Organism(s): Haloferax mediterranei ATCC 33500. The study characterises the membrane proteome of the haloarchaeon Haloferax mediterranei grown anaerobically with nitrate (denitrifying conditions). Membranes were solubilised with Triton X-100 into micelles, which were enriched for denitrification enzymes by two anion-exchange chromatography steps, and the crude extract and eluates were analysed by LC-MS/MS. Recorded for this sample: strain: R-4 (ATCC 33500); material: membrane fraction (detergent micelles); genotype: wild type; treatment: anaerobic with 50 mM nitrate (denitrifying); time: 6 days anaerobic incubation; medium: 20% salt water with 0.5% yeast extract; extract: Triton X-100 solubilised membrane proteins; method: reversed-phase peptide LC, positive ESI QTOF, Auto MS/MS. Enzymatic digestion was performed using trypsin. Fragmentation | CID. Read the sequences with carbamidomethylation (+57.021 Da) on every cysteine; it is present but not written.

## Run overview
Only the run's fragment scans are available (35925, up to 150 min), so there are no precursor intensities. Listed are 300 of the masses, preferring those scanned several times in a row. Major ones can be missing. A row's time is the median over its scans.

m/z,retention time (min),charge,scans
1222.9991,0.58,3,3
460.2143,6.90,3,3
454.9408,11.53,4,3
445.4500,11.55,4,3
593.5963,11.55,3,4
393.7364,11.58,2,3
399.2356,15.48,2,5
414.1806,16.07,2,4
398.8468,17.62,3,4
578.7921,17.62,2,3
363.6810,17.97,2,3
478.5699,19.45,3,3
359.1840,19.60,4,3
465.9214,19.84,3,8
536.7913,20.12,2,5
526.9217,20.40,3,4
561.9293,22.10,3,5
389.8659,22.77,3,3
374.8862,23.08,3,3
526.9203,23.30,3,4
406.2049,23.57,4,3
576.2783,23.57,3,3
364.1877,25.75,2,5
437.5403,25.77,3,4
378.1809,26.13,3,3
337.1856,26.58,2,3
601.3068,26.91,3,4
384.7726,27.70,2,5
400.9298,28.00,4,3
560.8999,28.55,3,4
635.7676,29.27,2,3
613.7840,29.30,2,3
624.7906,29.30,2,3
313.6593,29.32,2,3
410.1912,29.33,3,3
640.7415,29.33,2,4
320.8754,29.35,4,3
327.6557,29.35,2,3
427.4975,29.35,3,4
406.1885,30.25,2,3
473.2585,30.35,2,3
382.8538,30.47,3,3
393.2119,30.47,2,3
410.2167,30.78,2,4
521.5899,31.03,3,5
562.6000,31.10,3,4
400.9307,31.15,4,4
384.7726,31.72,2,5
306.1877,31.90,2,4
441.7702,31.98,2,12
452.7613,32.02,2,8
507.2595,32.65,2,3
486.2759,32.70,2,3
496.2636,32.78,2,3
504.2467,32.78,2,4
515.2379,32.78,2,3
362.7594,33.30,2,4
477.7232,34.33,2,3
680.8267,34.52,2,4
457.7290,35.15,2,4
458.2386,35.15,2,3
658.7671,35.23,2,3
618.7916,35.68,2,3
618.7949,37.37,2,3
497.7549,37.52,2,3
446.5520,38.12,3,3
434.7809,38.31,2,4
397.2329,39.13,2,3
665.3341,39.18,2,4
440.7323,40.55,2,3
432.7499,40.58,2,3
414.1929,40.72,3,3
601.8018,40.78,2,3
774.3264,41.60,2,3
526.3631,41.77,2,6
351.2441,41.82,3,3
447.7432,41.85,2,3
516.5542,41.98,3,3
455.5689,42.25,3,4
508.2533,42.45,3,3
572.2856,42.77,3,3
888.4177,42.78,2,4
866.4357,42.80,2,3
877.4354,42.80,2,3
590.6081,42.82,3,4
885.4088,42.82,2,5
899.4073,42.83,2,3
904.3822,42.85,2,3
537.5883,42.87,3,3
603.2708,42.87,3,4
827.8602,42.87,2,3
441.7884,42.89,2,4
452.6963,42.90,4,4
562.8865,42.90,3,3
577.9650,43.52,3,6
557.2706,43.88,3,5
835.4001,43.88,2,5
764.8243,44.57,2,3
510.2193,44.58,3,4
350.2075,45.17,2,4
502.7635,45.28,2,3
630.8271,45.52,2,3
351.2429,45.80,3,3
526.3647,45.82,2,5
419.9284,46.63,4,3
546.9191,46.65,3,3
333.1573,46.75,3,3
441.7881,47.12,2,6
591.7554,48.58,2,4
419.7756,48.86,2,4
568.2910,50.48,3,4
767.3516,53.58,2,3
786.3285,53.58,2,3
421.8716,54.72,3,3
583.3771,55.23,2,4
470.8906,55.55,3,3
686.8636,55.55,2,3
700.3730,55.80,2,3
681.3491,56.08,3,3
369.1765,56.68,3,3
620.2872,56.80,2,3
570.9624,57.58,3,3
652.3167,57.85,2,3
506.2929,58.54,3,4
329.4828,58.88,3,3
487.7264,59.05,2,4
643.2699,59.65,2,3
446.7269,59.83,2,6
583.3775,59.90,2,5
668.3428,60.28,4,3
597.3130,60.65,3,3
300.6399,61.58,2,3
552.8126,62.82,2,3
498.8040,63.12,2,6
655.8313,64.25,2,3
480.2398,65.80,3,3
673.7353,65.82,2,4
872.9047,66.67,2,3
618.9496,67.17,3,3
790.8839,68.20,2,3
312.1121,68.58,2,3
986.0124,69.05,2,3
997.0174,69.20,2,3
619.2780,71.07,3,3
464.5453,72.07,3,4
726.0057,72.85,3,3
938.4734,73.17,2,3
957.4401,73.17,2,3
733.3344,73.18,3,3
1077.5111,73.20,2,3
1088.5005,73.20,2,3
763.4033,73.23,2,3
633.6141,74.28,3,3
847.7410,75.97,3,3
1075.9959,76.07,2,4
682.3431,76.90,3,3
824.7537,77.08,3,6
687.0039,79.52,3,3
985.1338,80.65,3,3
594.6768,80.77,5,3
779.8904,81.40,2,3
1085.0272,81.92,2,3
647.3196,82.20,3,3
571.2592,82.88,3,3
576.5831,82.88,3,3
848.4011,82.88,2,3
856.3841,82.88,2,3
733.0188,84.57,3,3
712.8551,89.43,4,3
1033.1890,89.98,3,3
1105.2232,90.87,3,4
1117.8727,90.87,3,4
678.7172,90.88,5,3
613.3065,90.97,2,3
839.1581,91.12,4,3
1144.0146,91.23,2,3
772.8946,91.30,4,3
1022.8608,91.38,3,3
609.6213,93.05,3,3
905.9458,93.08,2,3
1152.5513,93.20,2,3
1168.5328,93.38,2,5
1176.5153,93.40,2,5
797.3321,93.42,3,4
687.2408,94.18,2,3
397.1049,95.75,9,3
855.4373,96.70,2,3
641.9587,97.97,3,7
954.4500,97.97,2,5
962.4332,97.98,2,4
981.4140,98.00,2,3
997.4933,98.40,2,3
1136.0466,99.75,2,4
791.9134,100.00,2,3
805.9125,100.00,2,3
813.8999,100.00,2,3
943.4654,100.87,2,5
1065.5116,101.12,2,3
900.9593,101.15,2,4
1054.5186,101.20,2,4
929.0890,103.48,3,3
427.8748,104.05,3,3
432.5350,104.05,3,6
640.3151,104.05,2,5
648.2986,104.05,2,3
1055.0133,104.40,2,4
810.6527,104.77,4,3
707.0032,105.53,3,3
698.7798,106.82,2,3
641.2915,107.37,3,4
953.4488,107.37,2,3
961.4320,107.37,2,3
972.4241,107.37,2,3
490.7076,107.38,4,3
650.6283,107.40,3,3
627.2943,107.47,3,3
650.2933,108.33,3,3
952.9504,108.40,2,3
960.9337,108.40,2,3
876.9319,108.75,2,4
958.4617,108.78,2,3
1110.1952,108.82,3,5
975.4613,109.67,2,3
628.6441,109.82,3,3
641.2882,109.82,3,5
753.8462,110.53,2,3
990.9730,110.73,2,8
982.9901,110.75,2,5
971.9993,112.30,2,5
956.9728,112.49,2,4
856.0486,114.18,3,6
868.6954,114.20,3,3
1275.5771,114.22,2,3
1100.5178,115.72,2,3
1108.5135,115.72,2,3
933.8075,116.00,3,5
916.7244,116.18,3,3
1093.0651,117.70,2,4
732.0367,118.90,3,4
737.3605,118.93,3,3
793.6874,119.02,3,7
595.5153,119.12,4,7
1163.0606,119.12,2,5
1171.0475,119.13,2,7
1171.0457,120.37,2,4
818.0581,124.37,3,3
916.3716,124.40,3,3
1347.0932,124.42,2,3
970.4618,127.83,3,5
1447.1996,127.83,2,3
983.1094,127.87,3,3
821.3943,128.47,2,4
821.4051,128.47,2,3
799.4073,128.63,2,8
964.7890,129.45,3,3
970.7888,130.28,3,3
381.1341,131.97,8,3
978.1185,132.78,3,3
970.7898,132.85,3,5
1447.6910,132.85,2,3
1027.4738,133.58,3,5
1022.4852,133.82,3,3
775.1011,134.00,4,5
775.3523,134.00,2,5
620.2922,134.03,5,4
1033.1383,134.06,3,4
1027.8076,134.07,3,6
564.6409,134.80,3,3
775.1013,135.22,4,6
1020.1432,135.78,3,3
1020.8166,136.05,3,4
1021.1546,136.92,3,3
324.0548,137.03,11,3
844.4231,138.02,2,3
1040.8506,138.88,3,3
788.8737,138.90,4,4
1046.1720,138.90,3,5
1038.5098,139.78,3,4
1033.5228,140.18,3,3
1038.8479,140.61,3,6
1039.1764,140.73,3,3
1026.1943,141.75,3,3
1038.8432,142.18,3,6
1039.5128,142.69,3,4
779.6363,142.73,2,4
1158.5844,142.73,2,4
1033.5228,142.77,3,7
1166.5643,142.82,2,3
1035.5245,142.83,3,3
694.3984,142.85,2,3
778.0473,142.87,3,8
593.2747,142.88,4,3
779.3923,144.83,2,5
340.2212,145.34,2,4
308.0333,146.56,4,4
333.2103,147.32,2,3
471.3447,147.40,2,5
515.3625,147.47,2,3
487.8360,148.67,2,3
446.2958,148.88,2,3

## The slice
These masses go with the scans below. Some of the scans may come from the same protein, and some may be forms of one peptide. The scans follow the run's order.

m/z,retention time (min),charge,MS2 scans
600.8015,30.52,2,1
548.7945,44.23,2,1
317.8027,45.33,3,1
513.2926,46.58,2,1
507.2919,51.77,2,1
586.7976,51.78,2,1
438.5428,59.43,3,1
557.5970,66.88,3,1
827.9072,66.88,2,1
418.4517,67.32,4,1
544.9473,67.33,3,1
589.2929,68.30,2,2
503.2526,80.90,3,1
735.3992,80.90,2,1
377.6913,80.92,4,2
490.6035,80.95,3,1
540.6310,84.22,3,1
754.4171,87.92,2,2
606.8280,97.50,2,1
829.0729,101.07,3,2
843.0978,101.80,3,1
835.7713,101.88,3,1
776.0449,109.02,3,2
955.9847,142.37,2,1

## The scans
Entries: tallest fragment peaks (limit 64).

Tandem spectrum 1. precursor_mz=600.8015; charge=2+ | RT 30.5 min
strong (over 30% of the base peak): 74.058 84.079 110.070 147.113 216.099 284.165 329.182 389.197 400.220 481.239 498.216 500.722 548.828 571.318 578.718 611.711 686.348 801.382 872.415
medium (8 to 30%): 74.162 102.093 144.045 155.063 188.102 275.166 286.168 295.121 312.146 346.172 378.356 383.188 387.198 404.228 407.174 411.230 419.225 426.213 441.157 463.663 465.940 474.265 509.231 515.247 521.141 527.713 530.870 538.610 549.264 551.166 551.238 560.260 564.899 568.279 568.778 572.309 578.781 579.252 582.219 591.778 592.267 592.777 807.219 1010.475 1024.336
Top candidate: TNLADDPAVER [0.99]
Protein: A-type ATP synthase subunit B (atpB, I3R1D2)
Fragment annotation:
ion	m/z
a(2)	188.102
b(2)	216.099
y(5)++	286.168
b(3)	329.182
b(4)-NH3	383.188
b(4)	400.220
y(4)	474.265
b(5)-NH3	498.216
b(5)	515.247
y(5)	571.318
y(6)	686.348
y(7)	801.382
y(8)	872.415

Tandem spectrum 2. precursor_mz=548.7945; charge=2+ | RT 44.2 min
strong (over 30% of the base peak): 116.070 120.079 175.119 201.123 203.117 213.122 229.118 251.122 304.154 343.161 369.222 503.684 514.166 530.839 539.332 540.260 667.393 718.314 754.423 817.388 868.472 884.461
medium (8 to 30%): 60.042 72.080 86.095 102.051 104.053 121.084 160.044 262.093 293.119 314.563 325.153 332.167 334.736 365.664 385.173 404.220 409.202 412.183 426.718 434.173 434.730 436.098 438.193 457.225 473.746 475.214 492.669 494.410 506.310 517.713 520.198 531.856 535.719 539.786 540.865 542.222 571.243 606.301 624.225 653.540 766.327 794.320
Top candidate: DLNSQGLRPP [0.99]
Protein: A-type ATP synthase subunit B (atpB, I3R1D2)
Fragment annotation:
ion	m/z
imm L/I	86.095
y(1)	116.070
a(2)	201.123
y(2)	213.122
b(2)	229.118
b(3)-H2O	325.153
b(3)	343.161
y(3)	369.222
b(4)-H2O	412.183
y(8)++	434.730
y(5)	539.332
precursor-H2O++	539.786
y(6)	667.393
y(7)	754.423
y(8)	868.472
b(8)	884.461

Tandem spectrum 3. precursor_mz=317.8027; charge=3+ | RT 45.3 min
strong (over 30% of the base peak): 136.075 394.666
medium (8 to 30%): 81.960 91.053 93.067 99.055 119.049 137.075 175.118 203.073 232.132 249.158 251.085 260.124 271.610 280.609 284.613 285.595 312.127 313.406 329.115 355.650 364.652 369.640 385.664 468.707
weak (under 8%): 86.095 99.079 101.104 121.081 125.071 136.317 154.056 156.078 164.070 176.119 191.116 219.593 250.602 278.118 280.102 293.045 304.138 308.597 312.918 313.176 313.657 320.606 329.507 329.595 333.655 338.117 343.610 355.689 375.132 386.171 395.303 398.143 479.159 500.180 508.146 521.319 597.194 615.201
Top candidate: YLDFAER, carrying a calcium ion in place of two protons (+37.947 Da) at an undetermined site [0.60]
Protein: A-type ATP synthase subunit B (atpB, I3R1D2), if the peptide is right
Fragment annotation:
ion	m/z
imm L/I	86.095
imm Y	136.075
y(1)	175.118
y(1) 13C	176.119
a(2)	249.158
y(4)-H2O++	271.610
y(4)++	280.609
precursor-NH3+++	312.127
y(5)-H2O++	329.115
y(6)-H2O++	385.664
y(6)++	394.666

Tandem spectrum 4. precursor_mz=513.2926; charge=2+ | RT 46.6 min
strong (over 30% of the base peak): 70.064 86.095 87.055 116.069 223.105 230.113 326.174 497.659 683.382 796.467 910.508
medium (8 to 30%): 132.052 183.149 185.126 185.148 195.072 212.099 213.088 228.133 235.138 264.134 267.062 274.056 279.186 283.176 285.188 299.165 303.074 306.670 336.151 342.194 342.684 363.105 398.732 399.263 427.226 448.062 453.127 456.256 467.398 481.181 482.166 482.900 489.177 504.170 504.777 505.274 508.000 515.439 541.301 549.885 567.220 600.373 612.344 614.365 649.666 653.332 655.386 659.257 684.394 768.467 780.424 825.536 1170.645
Top candidate: RDIVGAAINP [0.98]
Protein: A-type ATP synthase subunit B (atpB, I3R1D2)
Fragment annotation:
ion	m/z
imm P	70.064
imm L/I	86.095
imm N	87.055
y(1)	116.069
y(2)-NH3	213.088
internal VGA	228.133
y(2)	230.113
y(3)-NH3	326.174
b(7)++	342.194
b(8)++	398.732
precursor-NH3++	504.777
b(5)	541.301
b(6)	612.344
a(7)	655.386
b(7)	683.382
a(8)	768.467
b(8)	796.467
b(9)	910.508

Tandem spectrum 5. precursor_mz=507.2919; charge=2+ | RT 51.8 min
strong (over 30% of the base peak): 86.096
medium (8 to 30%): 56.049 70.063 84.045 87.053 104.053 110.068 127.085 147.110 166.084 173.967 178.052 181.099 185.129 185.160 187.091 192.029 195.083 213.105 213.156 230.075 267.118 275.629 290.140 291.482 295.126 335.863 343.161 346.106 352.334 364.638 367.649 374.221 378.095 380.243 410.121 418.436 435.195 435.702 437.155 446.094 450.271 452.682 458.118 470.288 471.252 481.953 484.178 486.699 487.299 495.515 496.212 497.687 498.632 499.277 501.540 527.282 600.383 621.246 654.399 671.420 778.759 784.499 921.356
Top candidate: NDLALQIAR [0.98]
Protein: A-type ATP synthase subunit B (atpB, I3R1D2)
Fragment annotation:
ion	m/z
imm Q-NH3	84.045
imm L/I	86.096
b(2)	230.075
b(3)	343.161
y(8)++	450.271
y(4)	487.299
b(5)	527.282
y(5)	600.383
y(6)-NH3	654.399
y(6)	671.420
y(7)	784.499

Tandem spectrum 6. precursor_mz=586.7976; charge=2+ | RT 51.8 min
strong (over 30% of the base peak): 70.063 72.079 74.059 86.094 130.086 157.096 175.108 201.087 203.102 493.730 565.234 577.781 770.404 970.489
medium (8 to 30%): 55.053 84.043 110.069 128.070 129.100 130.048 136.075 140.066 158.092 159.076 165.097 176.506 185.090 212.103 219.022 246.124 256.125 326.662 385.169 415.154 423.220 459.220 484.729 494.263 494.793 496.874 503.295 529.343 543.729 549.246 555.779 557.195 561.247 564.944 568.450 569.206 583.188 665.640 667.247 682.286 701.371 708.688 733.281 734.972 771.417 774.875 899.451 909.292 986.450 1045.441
Top candidate: TTAEYLAFEK [0.99]
Protein: A-type ATP synthase subunit B (atpB, I3R1D2)
Fragment annotation:
ion	m/z
a(1)	74.059
imm E-H2O	84.043
imm L/I	86.094
y(1)-NH3	130.086
imm Y	136.075
a(2)	175.108
b(2)-H2O	185.090
b(2)	203.102
b(3)-H2O	256.125
b(4)-H2O	385.169
y(3)	423.220
y(4)	494.263
precursor-H2O++	577.781
y(6)	770.404
y(7)	899.451
y(8)	970.489

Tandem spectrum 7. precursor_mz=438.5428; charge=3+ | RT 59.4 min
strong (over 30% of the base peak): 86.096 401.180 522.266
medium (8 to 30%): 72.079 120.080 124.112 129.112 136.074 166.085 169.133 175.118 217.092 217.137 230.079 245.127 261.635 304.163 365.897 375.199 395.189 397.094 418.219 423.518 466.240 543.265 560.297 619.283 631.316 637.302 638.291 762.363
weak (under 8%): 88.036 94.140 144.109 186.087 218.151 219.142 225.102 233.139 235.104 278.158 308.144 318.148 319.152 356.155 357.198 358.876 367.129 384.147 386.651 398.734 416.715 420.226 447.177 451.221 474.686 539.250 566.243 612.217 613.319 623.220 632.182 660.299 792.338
Top candidate: DNK[Carbamyl]YLDFAER [0.85]
Protein: A-type ATP synthase subunit B (atpB, I3R1D2)
Fragment annotation:
ion	m/z
imm L/I	86.096
imm F	120.080
imm Y	136.074
y(1)	175.118
b(2)	230.079
y(4)++	261.635
y(2)	304.163
y(5)++	319.152
y(3)	375.199
b(3)-NH3	384.147
b(3)	401.180
y(4)	522.266
internal YLDF	539.250
y(5)-H2O	619.283
y(5)	637.302
b(5)-NH3	660.299
b(6)	792.338

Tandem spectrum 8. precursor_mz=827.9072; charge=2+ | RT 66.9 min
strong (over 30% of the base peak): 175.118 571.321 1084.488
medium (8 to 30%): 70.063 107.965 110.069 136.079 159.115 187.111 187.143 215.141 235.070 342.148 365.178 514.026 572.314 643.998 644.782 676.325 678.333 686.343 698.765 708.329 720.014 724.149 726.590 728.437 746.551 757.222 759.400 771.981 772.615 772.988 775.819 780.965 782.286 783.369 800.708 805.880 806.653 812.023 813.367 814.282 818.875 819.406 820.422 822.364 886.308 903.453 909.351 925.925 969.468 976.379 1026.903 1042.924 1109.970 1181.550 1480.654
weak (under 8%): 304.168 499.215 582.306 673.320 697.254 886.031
Top candidate: no peptide assigned

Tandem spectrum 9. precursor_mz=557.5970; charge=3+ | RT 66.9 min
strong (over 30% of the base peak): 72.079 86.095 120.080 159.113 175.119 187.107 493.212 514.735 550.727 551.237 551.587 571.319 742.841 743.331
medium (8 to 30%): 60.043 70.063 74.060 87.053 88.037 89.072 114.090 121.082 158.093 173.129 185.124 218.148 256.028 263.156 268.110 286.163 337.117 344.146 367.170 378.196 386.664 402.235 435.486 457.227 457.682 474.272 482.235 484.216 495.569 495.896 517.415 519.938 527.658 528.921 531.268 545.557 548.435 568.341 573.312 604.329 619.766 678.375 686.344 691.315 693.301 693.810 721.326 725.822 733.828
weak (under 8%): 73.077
Relative to scan 1, the neutral mass is about 470.18 Da heavier. Recurring here: scan 1's y(4), y(5), y(5)++ and y(6).
Top candidate: SVVFTNLADDPAVER and a calcium ion in place of two protons (+37.947 Da), position not fixed by the fragments [0.90]
Protein: A-type ATP synthase subunit B (atpB, I3R1D2)
Fragment annotation:
ion	m/z
imm P	70.063
imm V	72.079
imm T	74.060
imm L/I	86.095
imm F	120.080
y(1)-NH3	158.093
a(2)	159.113
y(1)	175.119
b(2)	187.107
y(5)++	286.163
y(4)	474.272
precursor-H2O+++	551.587
y(5)	571.319
y(11)++	619.766
y(6)	686.344
y(12)++	693.301
y(13)-H2O++	733.828
y(13)++	742.841

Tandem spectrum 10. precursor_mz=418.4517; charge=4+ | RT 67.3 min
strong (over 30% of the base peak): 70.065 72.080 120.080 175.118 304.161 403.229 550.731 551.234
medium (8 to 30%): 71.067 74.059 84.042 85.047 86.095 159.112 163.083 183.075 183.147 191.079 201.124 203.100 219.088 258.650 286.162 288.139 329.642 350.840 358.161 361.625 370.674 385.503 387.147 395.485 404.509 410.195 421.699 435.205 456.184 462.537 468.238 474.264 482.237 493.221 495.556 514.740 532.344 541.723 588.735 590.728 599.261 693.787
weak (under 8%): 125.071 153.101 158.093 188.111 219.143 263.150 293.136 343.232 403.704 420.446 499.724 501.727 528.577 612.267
Top candidate: SVVFTNLADDPAVER, carrying a calcium ion in place of two protons (+37.947 Da) at an undetermined site [0.40]
Protein: A-type ATP synthase subunit B (atpB, I3R1D2), if the peptide is right
Fragment annotation:
ion	m/z
imm P	70.065
imm P 13C	71.067
imm V	72.080
imm T	74.059
imm L/I	86.095
imm F	120.080
y(1)-NH3	158.093
a(2)	159.112
y(1)	175.118
y(5)++	286.162
y(2)	304.161
y(3)	403.229
y(4)	474.264

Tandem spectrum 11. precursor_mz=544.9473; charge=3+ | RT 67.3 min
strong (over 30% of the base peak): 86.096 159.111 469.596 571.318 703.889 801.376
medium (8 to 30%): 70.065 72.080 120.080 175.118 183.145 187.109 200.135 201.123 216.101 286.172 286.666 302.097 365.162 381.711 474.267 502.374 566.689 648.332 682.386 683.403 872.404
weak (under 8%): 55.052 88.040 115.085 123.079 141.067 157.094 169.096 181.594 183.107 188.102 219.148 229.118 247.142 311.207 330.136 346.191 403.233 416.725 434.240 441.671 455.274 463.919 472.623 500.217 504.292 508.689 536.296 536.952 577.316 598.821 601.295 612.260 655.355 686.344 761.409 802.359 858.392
Relative to scan 9, the neutral mass is about 37.95 Da lighter. Recurring here: scan 9's b(2), y(1), y(4), y(5) and y(6).
Top candidate: SVVFTNLADDPAVER [0.99]
Protein: A-type ATP synthase subunit B (atpB, I3R1D2)
Fragment annotation:
ion	m/z
imm P	70.065
imm V	72.080
imm L/I	86.096
imm D	88.040
imm F	120.080
a(2)	159.111
b(2)-H2O	169.096
y(1)	175.118
b(2)	187.109
internal VE-CO	201.123
internal VF-CO	219.148
internal VE	229.118
internal VF	247.142
b(3)	286.172
internal ADD	302.097
y(3)	403.233
y(4)	474.267
y(5)	571.318
b(6)	648.332
y(6)	686.344
b(7)	761.409
y(7)	801.376
y(8)	872.404

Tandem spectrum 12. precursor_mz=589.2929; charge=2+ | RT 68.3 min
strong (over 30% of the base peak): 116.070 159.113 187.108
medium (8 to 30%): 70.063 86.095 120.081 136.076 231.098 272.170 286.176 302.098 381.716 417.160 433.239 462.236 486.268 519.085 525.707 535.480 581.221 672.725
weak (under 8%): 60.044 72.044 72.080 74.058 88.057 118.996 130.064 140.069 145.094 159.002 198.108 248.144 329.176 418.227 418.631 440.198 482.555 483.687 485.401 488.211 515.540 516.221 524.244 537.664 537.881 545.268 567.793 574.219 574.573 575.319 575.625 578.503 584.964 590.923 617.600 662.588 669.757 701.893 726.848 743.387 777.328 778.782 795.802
Relative to scan 11, this peptide measures about 455.25 Da lighter. Recurring here: that scan's b(2) and b(3). Shifted by that mass: that scan's y(5) to 116.070 (y(1) here), y(6) to 231.098 (y(2) here), y(8) to 417.160 (y(4) here).
Top candidate: SVVFTNLADDP [0.99]
Protein: A-type ATP synthase subunit B (atpB, I3R1D2)
Fragment annotation:
ion	m/z
a(1)	60.044
imm P	70.063
imm V	72.080
imm L/I	86.095
y(1)	116.070
imm F	120.081
a(2)	159.113
b(2)	187.108
y(2)	231.098
b(3)	286.176
internal ADD	302.098
y(4)	417.160
b(4)	433.239
internal VFTN	462.236

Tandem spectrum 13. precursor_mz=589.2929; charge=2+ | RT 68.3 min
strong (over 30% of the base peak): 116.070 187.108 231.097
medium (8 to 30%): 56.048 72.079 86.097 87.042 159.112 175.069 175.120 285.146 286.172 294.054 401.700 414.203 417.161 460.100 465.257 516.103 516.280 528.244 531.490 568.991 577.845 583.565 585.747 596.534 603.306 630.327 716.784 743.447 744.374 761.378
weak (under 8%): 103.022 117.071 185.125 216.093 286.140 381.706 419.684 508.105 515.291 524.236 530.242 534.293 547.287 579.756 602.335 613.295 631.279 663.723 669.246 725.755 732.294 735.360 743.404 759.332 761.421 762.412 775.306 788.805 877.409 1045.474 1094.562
Same precursor as scan 12 and at about the same time. Recurring here: that scan's b(2), b(3), y(1), y(2) and y(4).
Top candidate: SVVFTNLADDP [0.99]
Protein: A-type ATP synthase subunit B (atpB, I3R1D2)
Fragment annotation:
ion	m/z
imm V	72.079
imm L/I	86.097
y(1)	116.070
y(1) 13C	117.071
a(2)	159.112
b(2)	187.108
y(2)	231.097
b(3)	286.172
y(4)	417.161
b(5)-H2O	516.280
y(5)	530.242
b(5)	534.293
b(6)-H2O	630.327
b(7)-H2O	743.404
b(7)	761.421
b(10)-NH3	1045.474

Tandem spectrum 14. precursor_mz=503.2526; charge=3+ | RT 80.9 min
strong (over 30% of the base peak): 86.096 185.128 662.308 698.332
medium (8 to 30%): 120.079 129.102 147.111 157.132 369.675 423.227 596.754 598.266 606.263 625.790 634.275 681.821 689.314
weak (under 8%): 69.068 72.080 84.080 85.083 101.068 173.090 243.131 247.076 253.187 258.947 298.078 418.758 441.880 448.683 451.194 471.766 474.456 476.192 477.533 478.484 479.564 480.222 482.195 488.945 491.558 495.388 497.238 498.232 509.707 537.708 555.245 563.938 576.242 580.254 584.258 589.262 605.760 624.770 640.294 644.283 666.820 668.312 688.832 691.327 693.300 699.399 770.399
Top candidate: LALTTAEYLAFEK + a calcium ion in place of two protons (+37.947 Da) (site open) [0.90]
Protein: A-type ATP synthase subunit B (atpB, I3R1D2)
Fragment annotation:
ion	m/z
imm K-NH3	84.080
imm L/I	86.096
imm F	120.079
y(1)-H2O	129.102
y(1)	147.111
a(2)	157.132
internal TA	173.090
b(2)	185.128
y(3)	423.227
precursor-H2O+++	497.238
y(9)++	555.245
y(10)-H2O++	596.754
y(10)++	605.760
y(11)++	662.308
y(12)-H2O++	688.832
y(12)-NH3++	689.314
y(6)	770.399

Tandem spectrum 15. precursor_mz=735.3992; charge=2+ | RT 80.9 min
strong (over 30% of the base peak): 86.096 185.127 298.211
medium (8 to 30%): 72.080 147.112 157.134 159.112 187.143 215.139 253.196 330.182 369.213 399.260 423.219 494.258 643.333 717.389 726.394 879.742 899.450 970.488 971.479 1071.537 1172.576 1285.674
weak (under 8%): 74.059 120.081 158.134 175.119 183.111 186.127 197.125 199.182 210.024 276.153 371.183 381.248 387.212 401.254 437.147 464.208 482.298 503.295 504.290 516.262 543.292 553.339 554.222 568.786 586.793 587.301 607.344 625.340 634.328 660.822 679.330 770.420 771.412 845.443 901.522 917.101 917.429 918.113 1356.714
Compared with scan 14, this peptide measures about 37.95 Da lighter. Shared peaks include that scan's b(2), y(1) and y(3). Shifted by that mass, divided by the ion's charge: that scan's y(10)++ to 586.793, y(11)++ to 643.333.
Top candidate: LALTTAEYLAFEK [0.99]
Protein: A-type ATP synthase subunit B (atpB, I3R1D2)
Fragment annotation:
ion	m/z
imm T	74.059
imm L/I	86.096
imm F	120.081
y(1)	147.112
a(2)	157.134
b(2)	185.127
internal LT-CO	187.143
internal LT	215.139
y(2)	276.153
b(3)	298.211
b(4)-H2O	381.248
b(4)	399.260
y(3)	423.219
b(5)-H2O	482.298
y(4)	494.258
b(6)-H2O	553.339
y(10)++	586.793
y(5)	607.344
y(11)-H2O++	634.328
y(11)++	643.333
precursor-H2O++	726.394
y(6)	770.420
b(8)-H2O	845.443
y(7)	899.450
y(8)	970.488
y(9)	1071.537
y(10)	1172.576
y(11)	1285.674
y(12)	1356.714

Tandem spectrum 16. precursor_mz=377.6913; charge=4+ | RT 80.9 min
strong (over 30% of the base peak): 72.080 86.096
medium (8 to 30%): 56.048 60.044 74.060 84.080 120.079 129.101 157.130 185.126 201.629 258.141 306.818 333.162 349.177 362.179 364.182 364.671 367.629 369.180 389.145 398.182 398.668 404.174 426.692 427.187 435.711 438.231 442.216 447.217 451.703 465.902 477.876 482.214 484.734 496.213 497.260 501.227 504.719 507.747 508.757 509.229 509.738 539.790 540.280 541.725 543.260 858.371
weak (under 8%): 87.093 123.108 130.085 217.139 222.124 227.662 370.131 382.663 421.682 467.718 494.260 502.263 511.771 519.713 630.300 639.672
Top candidate: unassigned

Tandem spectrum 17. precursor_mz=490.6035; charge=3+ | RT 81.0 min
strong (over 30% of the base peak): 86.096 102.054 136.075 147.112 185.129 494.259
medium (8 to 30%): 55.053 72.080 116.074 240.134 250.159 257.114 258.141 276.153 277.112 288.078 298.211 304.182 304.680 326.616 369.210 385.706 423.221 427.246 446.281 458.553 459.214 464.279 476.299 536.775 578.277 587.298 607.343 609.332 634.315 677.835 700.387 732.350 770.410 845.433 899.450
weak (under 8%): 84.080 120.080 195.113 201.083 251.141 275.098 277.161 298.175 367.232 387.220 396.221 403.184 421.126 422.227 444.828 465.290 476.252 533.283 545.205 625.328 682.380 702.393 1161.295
Same neutral mass as scan 15, at another charge and at about the same time. Shared peaks include scan 15's b(3), y(1), y(2), y(3), y(4), y(5), y(6) and y(7).
Top candidate: LALTTAEYLAFEK [0.99]
Protein: A-type ATP synthase subunit B (atpB, I3R1D2)
Fragment annotation:
ion	m/z
imm K-NH3	84.080
imm L/I	86.096
imm E	102.054
imm F	120.080
imm Y	136.075
y(1)	147.112
b(2)	185.129
y(2)-H2O	258.141
y(2)	276.153
b(3)	298.211
y(6)++	385.706
internal ALTT	387.220
internal TTAE	403.184
y(3)	423.221
y(4)-H2O	476.252
y(4)	494.259
y(10)-NH3++	578.277
y(5)	607.343
b(7)-H2O	682.380
b(7)	700.387
y(6)	770.410
b(8)-H2O	845.433
y(7)	899.450

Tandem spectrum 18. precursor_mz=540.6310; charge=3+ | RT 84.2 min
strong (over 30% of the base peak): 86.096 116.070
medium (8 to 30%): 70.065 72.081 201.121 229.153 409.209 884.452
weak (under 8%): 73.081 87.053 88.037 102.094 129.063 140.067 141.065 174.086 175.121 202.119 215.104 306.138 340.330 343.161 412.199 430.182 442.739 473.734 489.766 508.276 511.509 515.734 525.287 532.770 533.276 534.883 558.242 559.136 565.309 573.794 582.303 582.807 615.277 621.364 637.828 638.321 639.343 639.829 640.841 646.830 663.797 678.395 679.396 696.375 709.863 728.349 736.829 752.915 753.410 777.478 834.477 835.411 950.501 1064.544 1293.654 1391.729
Against scan 2, the neutral mass is about 523.30 Da heavier. Recurring here: that scan's b(3), b(8) and y(1).
Top candidate: DLNSQGLRPPVDVLP [0.99]
Protein: A-type ATP synthase subunit B (atpB, I3R1D2)
Fragment annotation:
ion	m/z
imm P	70.065
imm V	72.081
imm L/I	86.096
y(1)	116.070
a(2)	201.121
y(2)	229.153
b(3)	343.161
internal PPVD	409.209
b(8)++	442.739
internal PPVDV	508.276
b(5)	558.242
b(6)	615.277
y(6)-H2O	621.364
b(12)-H2O++	637.828
b(12)-NH3++	638.321
b(12)++	646.830
b(13)++	696.375
b(7)	728.349
b(14)++	752.915
b(14)++ 13C	753.410
b(8)	884.452
b(13)	1391.729

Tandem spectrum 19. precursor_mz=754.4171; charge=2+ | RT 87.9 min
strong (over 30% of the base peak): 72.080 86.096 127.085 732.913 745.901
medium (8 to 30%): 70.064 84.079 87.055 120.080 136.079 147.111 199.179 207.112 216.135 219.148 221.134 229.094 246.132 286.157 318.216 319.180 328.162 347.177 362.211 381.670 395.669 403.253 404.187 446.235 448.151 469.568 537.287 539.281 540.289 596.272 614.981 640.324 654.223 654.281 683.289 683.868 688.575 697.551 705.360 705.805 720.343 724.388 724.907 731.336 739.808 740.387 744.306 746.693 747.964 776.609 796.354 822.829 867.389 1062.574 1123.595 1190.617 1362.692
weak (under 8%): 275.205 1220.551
Top candidate: unidentified

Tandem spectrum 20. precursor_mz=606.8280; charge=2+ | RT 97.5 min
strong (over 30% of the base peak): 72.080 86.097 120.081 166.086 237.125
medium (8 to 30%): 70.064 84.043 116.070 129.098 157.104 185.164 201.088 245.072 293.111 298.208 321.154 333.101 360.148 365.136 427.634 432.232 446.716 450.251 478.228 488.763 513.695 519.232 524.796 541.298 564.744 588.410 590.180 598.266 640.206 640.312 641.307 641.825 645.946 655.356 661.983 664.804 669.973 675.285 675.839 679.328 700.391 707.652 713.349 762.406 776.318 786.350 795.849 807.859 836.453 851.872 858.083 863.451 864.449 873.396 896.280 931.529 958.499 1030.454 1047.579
Top candidate: LALTTAEYLAF [0.99]
Protein: A-type ATP synthase subunit B (atpB, I3R1D2)
Fragment annotation:
ion	m/z
imm L/I	86.097
imm F	120.081
y(1)	166.086
y(2)	237.125
b(3)	298.208
b(7)	700.391
y(6)	713.349
b(8)	863.451
b(8) 13C	864.449
b(10)	1047.579

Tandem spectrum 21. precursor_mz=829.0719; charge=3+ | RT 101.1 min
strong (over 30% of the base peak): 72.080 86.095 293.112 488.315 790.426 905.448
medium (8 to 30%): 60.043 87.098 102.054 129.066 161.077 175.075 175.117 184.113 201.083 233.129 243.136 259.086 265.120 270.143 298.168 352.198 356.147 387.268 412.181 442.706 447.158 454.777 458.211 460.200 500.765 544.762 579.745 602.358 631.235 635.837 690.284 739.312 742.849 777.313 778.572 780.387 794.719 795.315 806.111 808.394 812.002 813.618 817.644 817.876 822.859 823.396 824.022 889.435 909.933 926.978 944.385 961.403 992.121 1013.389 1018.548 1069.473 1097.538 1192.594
Top candidate: EYPEEFIQTGVSSIDGMNTLVR [0.90]
Protein: A-type ATP synthase subunit B (atpB, I3R1D2)
Fragment annotation:
ion	m/z
imm S	60.043
imm V	72.080
imm L/I	86.095
a(1)	102.054
y(1)	175.117
a(2)	265.120
b(2)	293.112
y(3)	387.268
y(4)	488.315
y(9)-H2O++	500.765
y(5)	602.358
b(6)-H2O	777.313
y(15)-H2O++	780.387
y(7)	790.426
b(6)	795.315
precursor-NH3+++	823.396
y(8)	905.448
y(9)	1018.548
y(11)	1192.594

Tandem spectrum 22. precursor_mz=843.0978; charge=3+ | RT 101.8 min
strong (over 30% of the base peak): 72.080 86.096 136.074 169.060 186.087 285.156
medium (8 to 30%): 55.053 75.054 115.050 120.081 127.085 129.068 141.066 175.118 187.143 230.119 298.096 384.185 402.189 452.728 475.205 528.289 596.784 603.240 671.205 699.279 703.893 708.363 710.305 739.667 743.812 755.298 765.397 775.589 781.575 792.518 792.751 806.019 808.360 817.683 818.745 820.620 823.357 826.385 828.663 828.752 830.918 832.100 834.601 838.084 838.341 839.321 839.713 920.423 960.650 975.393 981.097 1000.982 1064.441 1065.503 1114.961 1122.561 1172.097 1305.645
Top candidate: unidentified

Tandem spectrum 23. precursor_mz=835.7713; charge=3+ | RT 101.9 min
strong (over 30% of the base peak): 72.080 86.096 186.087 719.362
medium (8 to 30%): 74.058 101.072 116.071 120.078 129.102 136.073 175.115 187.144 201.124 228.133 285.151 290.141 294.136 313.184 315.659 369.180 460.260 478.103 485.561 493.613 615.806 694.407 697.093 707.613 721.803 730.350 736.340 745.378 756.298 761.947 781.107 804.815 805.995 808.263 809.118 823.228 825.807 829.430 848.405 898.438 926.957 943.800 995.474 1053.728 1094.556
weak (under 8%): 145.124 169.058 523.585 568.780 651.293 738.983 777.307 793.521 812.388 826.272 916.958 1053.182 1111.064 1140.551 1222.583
Top candidate: GQVLESSEGIVAIQVFEGTTGIDR [0.90]
Protein: A-type ATP synthase subunit B (atpB, I3R1D2)
Fragment annotation:
ion	m/z
imm V	72.080
imm T	74.058
imm L/I	86.096
imm Q	101.072
imm F	120.078
b(2)-NH3	169.058
y(1)	175.115
b(2)	186.087
internal QV	228.133
b(3)	285.151
y(2)	290.141
internal AIQ	313.184
y(4)	460.260
y(7)	719.362
b(8)-H2O	812.388
y(16)-H2O++	829.430
y(8)	848.405
y(9)	995.474
y(10)	1094.556
y(21)++	1111.064
y(11)	1222.583

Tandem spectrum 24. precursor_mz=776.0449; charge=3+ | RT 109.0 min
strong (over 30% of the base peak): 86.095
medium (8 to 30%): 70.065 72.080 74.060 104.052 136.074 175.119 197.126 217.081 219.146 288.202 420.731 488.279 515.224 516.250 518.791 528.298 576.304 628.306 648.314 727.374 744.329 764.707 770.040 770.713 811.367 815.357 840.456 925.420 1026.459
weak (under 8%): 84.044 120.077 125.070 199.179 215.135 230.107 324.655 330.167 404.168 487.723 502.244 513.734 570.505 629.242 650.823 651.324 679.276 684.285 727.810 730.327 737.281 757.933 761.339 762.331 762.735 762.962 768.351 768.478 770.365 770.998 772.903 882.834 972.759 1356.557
Top candidate: DYHVLVILTDMTNYCEALR [0.99]
Protein: A-type ATP synthase subunit B (atpB, I3R1D2)
Fragment annotation:
ion	m/z
imm V	72.080
imm T	74.060
imm E-H2O	84.044
imm L/I	86.095
imm M	104.052
imm Y	136.074
y(1)	175.119
internal TD	217.081
y(2)	288.202
y(5)++	324.655
b(7)++	420.731
y(4)	488.279
y(8)++	513.734
b(4)	515.224
b(9)-H2O++	518.791
b(10)-H2O++	576.304
b(5)	628.306
y(5)	648.314
b(11)++	650.823
b(11)++ 13C	651.324
b(6)	727.374
precursor-H2O+++	770.040
precursor-NH3+++	770.365
y(6)	811.367
b(7)	840.456
y(7)	925.420
y(8)	1026.459
y(11)-NH3	1356.557

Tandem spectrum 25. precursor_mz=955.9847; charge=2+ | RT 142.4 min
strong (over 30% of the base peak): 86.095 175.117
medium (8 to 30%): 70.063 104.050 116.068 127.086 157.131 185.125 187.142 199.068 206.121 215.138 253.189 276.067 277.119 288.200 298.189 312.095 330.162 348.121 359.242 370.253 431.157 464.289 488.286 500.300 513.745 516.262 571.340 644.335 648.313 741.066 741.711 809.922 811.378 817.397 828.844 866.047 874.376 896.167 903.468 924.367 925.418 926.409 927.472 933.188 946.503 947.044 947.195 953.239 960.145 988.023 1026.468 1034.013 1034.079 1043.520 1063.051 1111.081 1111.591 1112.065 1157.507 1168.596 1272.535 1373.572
Relative to scan 24, the neutral mass is about 415.16 Da lighter. The peaks in common include scan 24's y(1), y(2), y(4), y(5), y(6), y(7), y(8) and y(8)++.
Top candidate: VLVILTDMTNYCEALR [0.90]
Protein: A-type ATP synthase subunit B (atpB, I3R1D2)
Fragment annotation:
ion	m/z
imm L/I	86.095
imm M	104.050
y(1)	175.117
y(2)	288.200
internal TDM	348.121
y(3)	359.242
y(4)	488.286
y(8)++	513.745
y(5)	648.313
y(6)	811.378
y(7)	925.418
y(8)	1026.468
y(9)	1157.507
y(10)	1272.535
y(11)	1373.572

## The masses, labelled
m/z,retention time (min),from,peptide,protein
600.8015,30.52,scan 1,TNLADDPAVER,atpB
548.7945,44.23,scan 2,DLNSQGLRPP,atpB
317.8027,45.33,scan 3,"YLDFAER, carrying a calcium ion in place of two protons (+37.947 Da) at an undetermined site (uncertain)","atpB, if the peptide is right"
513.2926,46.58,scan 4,RDIVGAAINP,atpB
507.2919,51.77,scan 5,NDLALQIAR,atpB
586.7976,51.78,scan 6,TTAEYLAFEK,atpB
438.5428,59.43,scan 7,DNK[Carbamyl]YLDFAER,atpB
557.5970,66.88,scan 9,"SVVFTNLADDPAVER plus a calcium ion in place of two protons (+37.947 Da), site not determined",atpB
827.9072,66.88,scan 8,unknown,-
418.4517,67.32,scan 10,SVVFTNLADDPAVER + a calcium ion in place of two protons (+37.947 Da) (site open) (only a guess),"atpB, if the peptide is right"
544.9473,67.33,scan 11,SVVFTNLADDPAVER,atpB
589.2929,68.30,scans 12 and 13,SVVFTNLADDP,atpB
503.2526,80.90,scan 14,LALTTAEYLAFEK + a calcium ion in place of two protons (+37.947 Da) (site open),atpB
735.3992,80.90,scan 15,LALTTAEYLAFEK,atpB
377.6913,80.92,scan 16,unknown,-
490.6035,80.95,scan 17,LALTTAEYLAFEK,atpB
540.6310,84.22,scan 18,DLNSQGLRPPVDVLP,atpB
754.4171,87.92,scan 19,unknown,-
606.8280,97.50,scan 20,LALTTAEYLAF,atpB
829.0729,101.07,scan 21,EYPEEFIQTGVSSIDGMNTLVR,atpB
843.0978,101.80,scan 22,unknown,-
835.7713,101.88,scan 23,GQVLESSEGIVAIQVFEGTTGIDR,atpB
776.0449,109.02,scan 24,DYHVLVILTDMTNYCEALR,atpB
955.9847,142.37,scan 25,VLVILTDMTNYCEALR,atpB

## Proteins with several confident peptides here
- Scans 1, 2, 4, 5, 6, 7, 9, 11, 12, 13, 14, 15, 17, 18, 20, 21, 23, 24 and 25: 15 peptides of A-type ATP synthase subunit B (atpB, I3R1D2). These scans cover residues 41-64, 107-116, 120-141, 156-164, 210-224, 230-261, 335-349 and 401-410 of its 468 residues. Scans 3 and 10 may belong here too.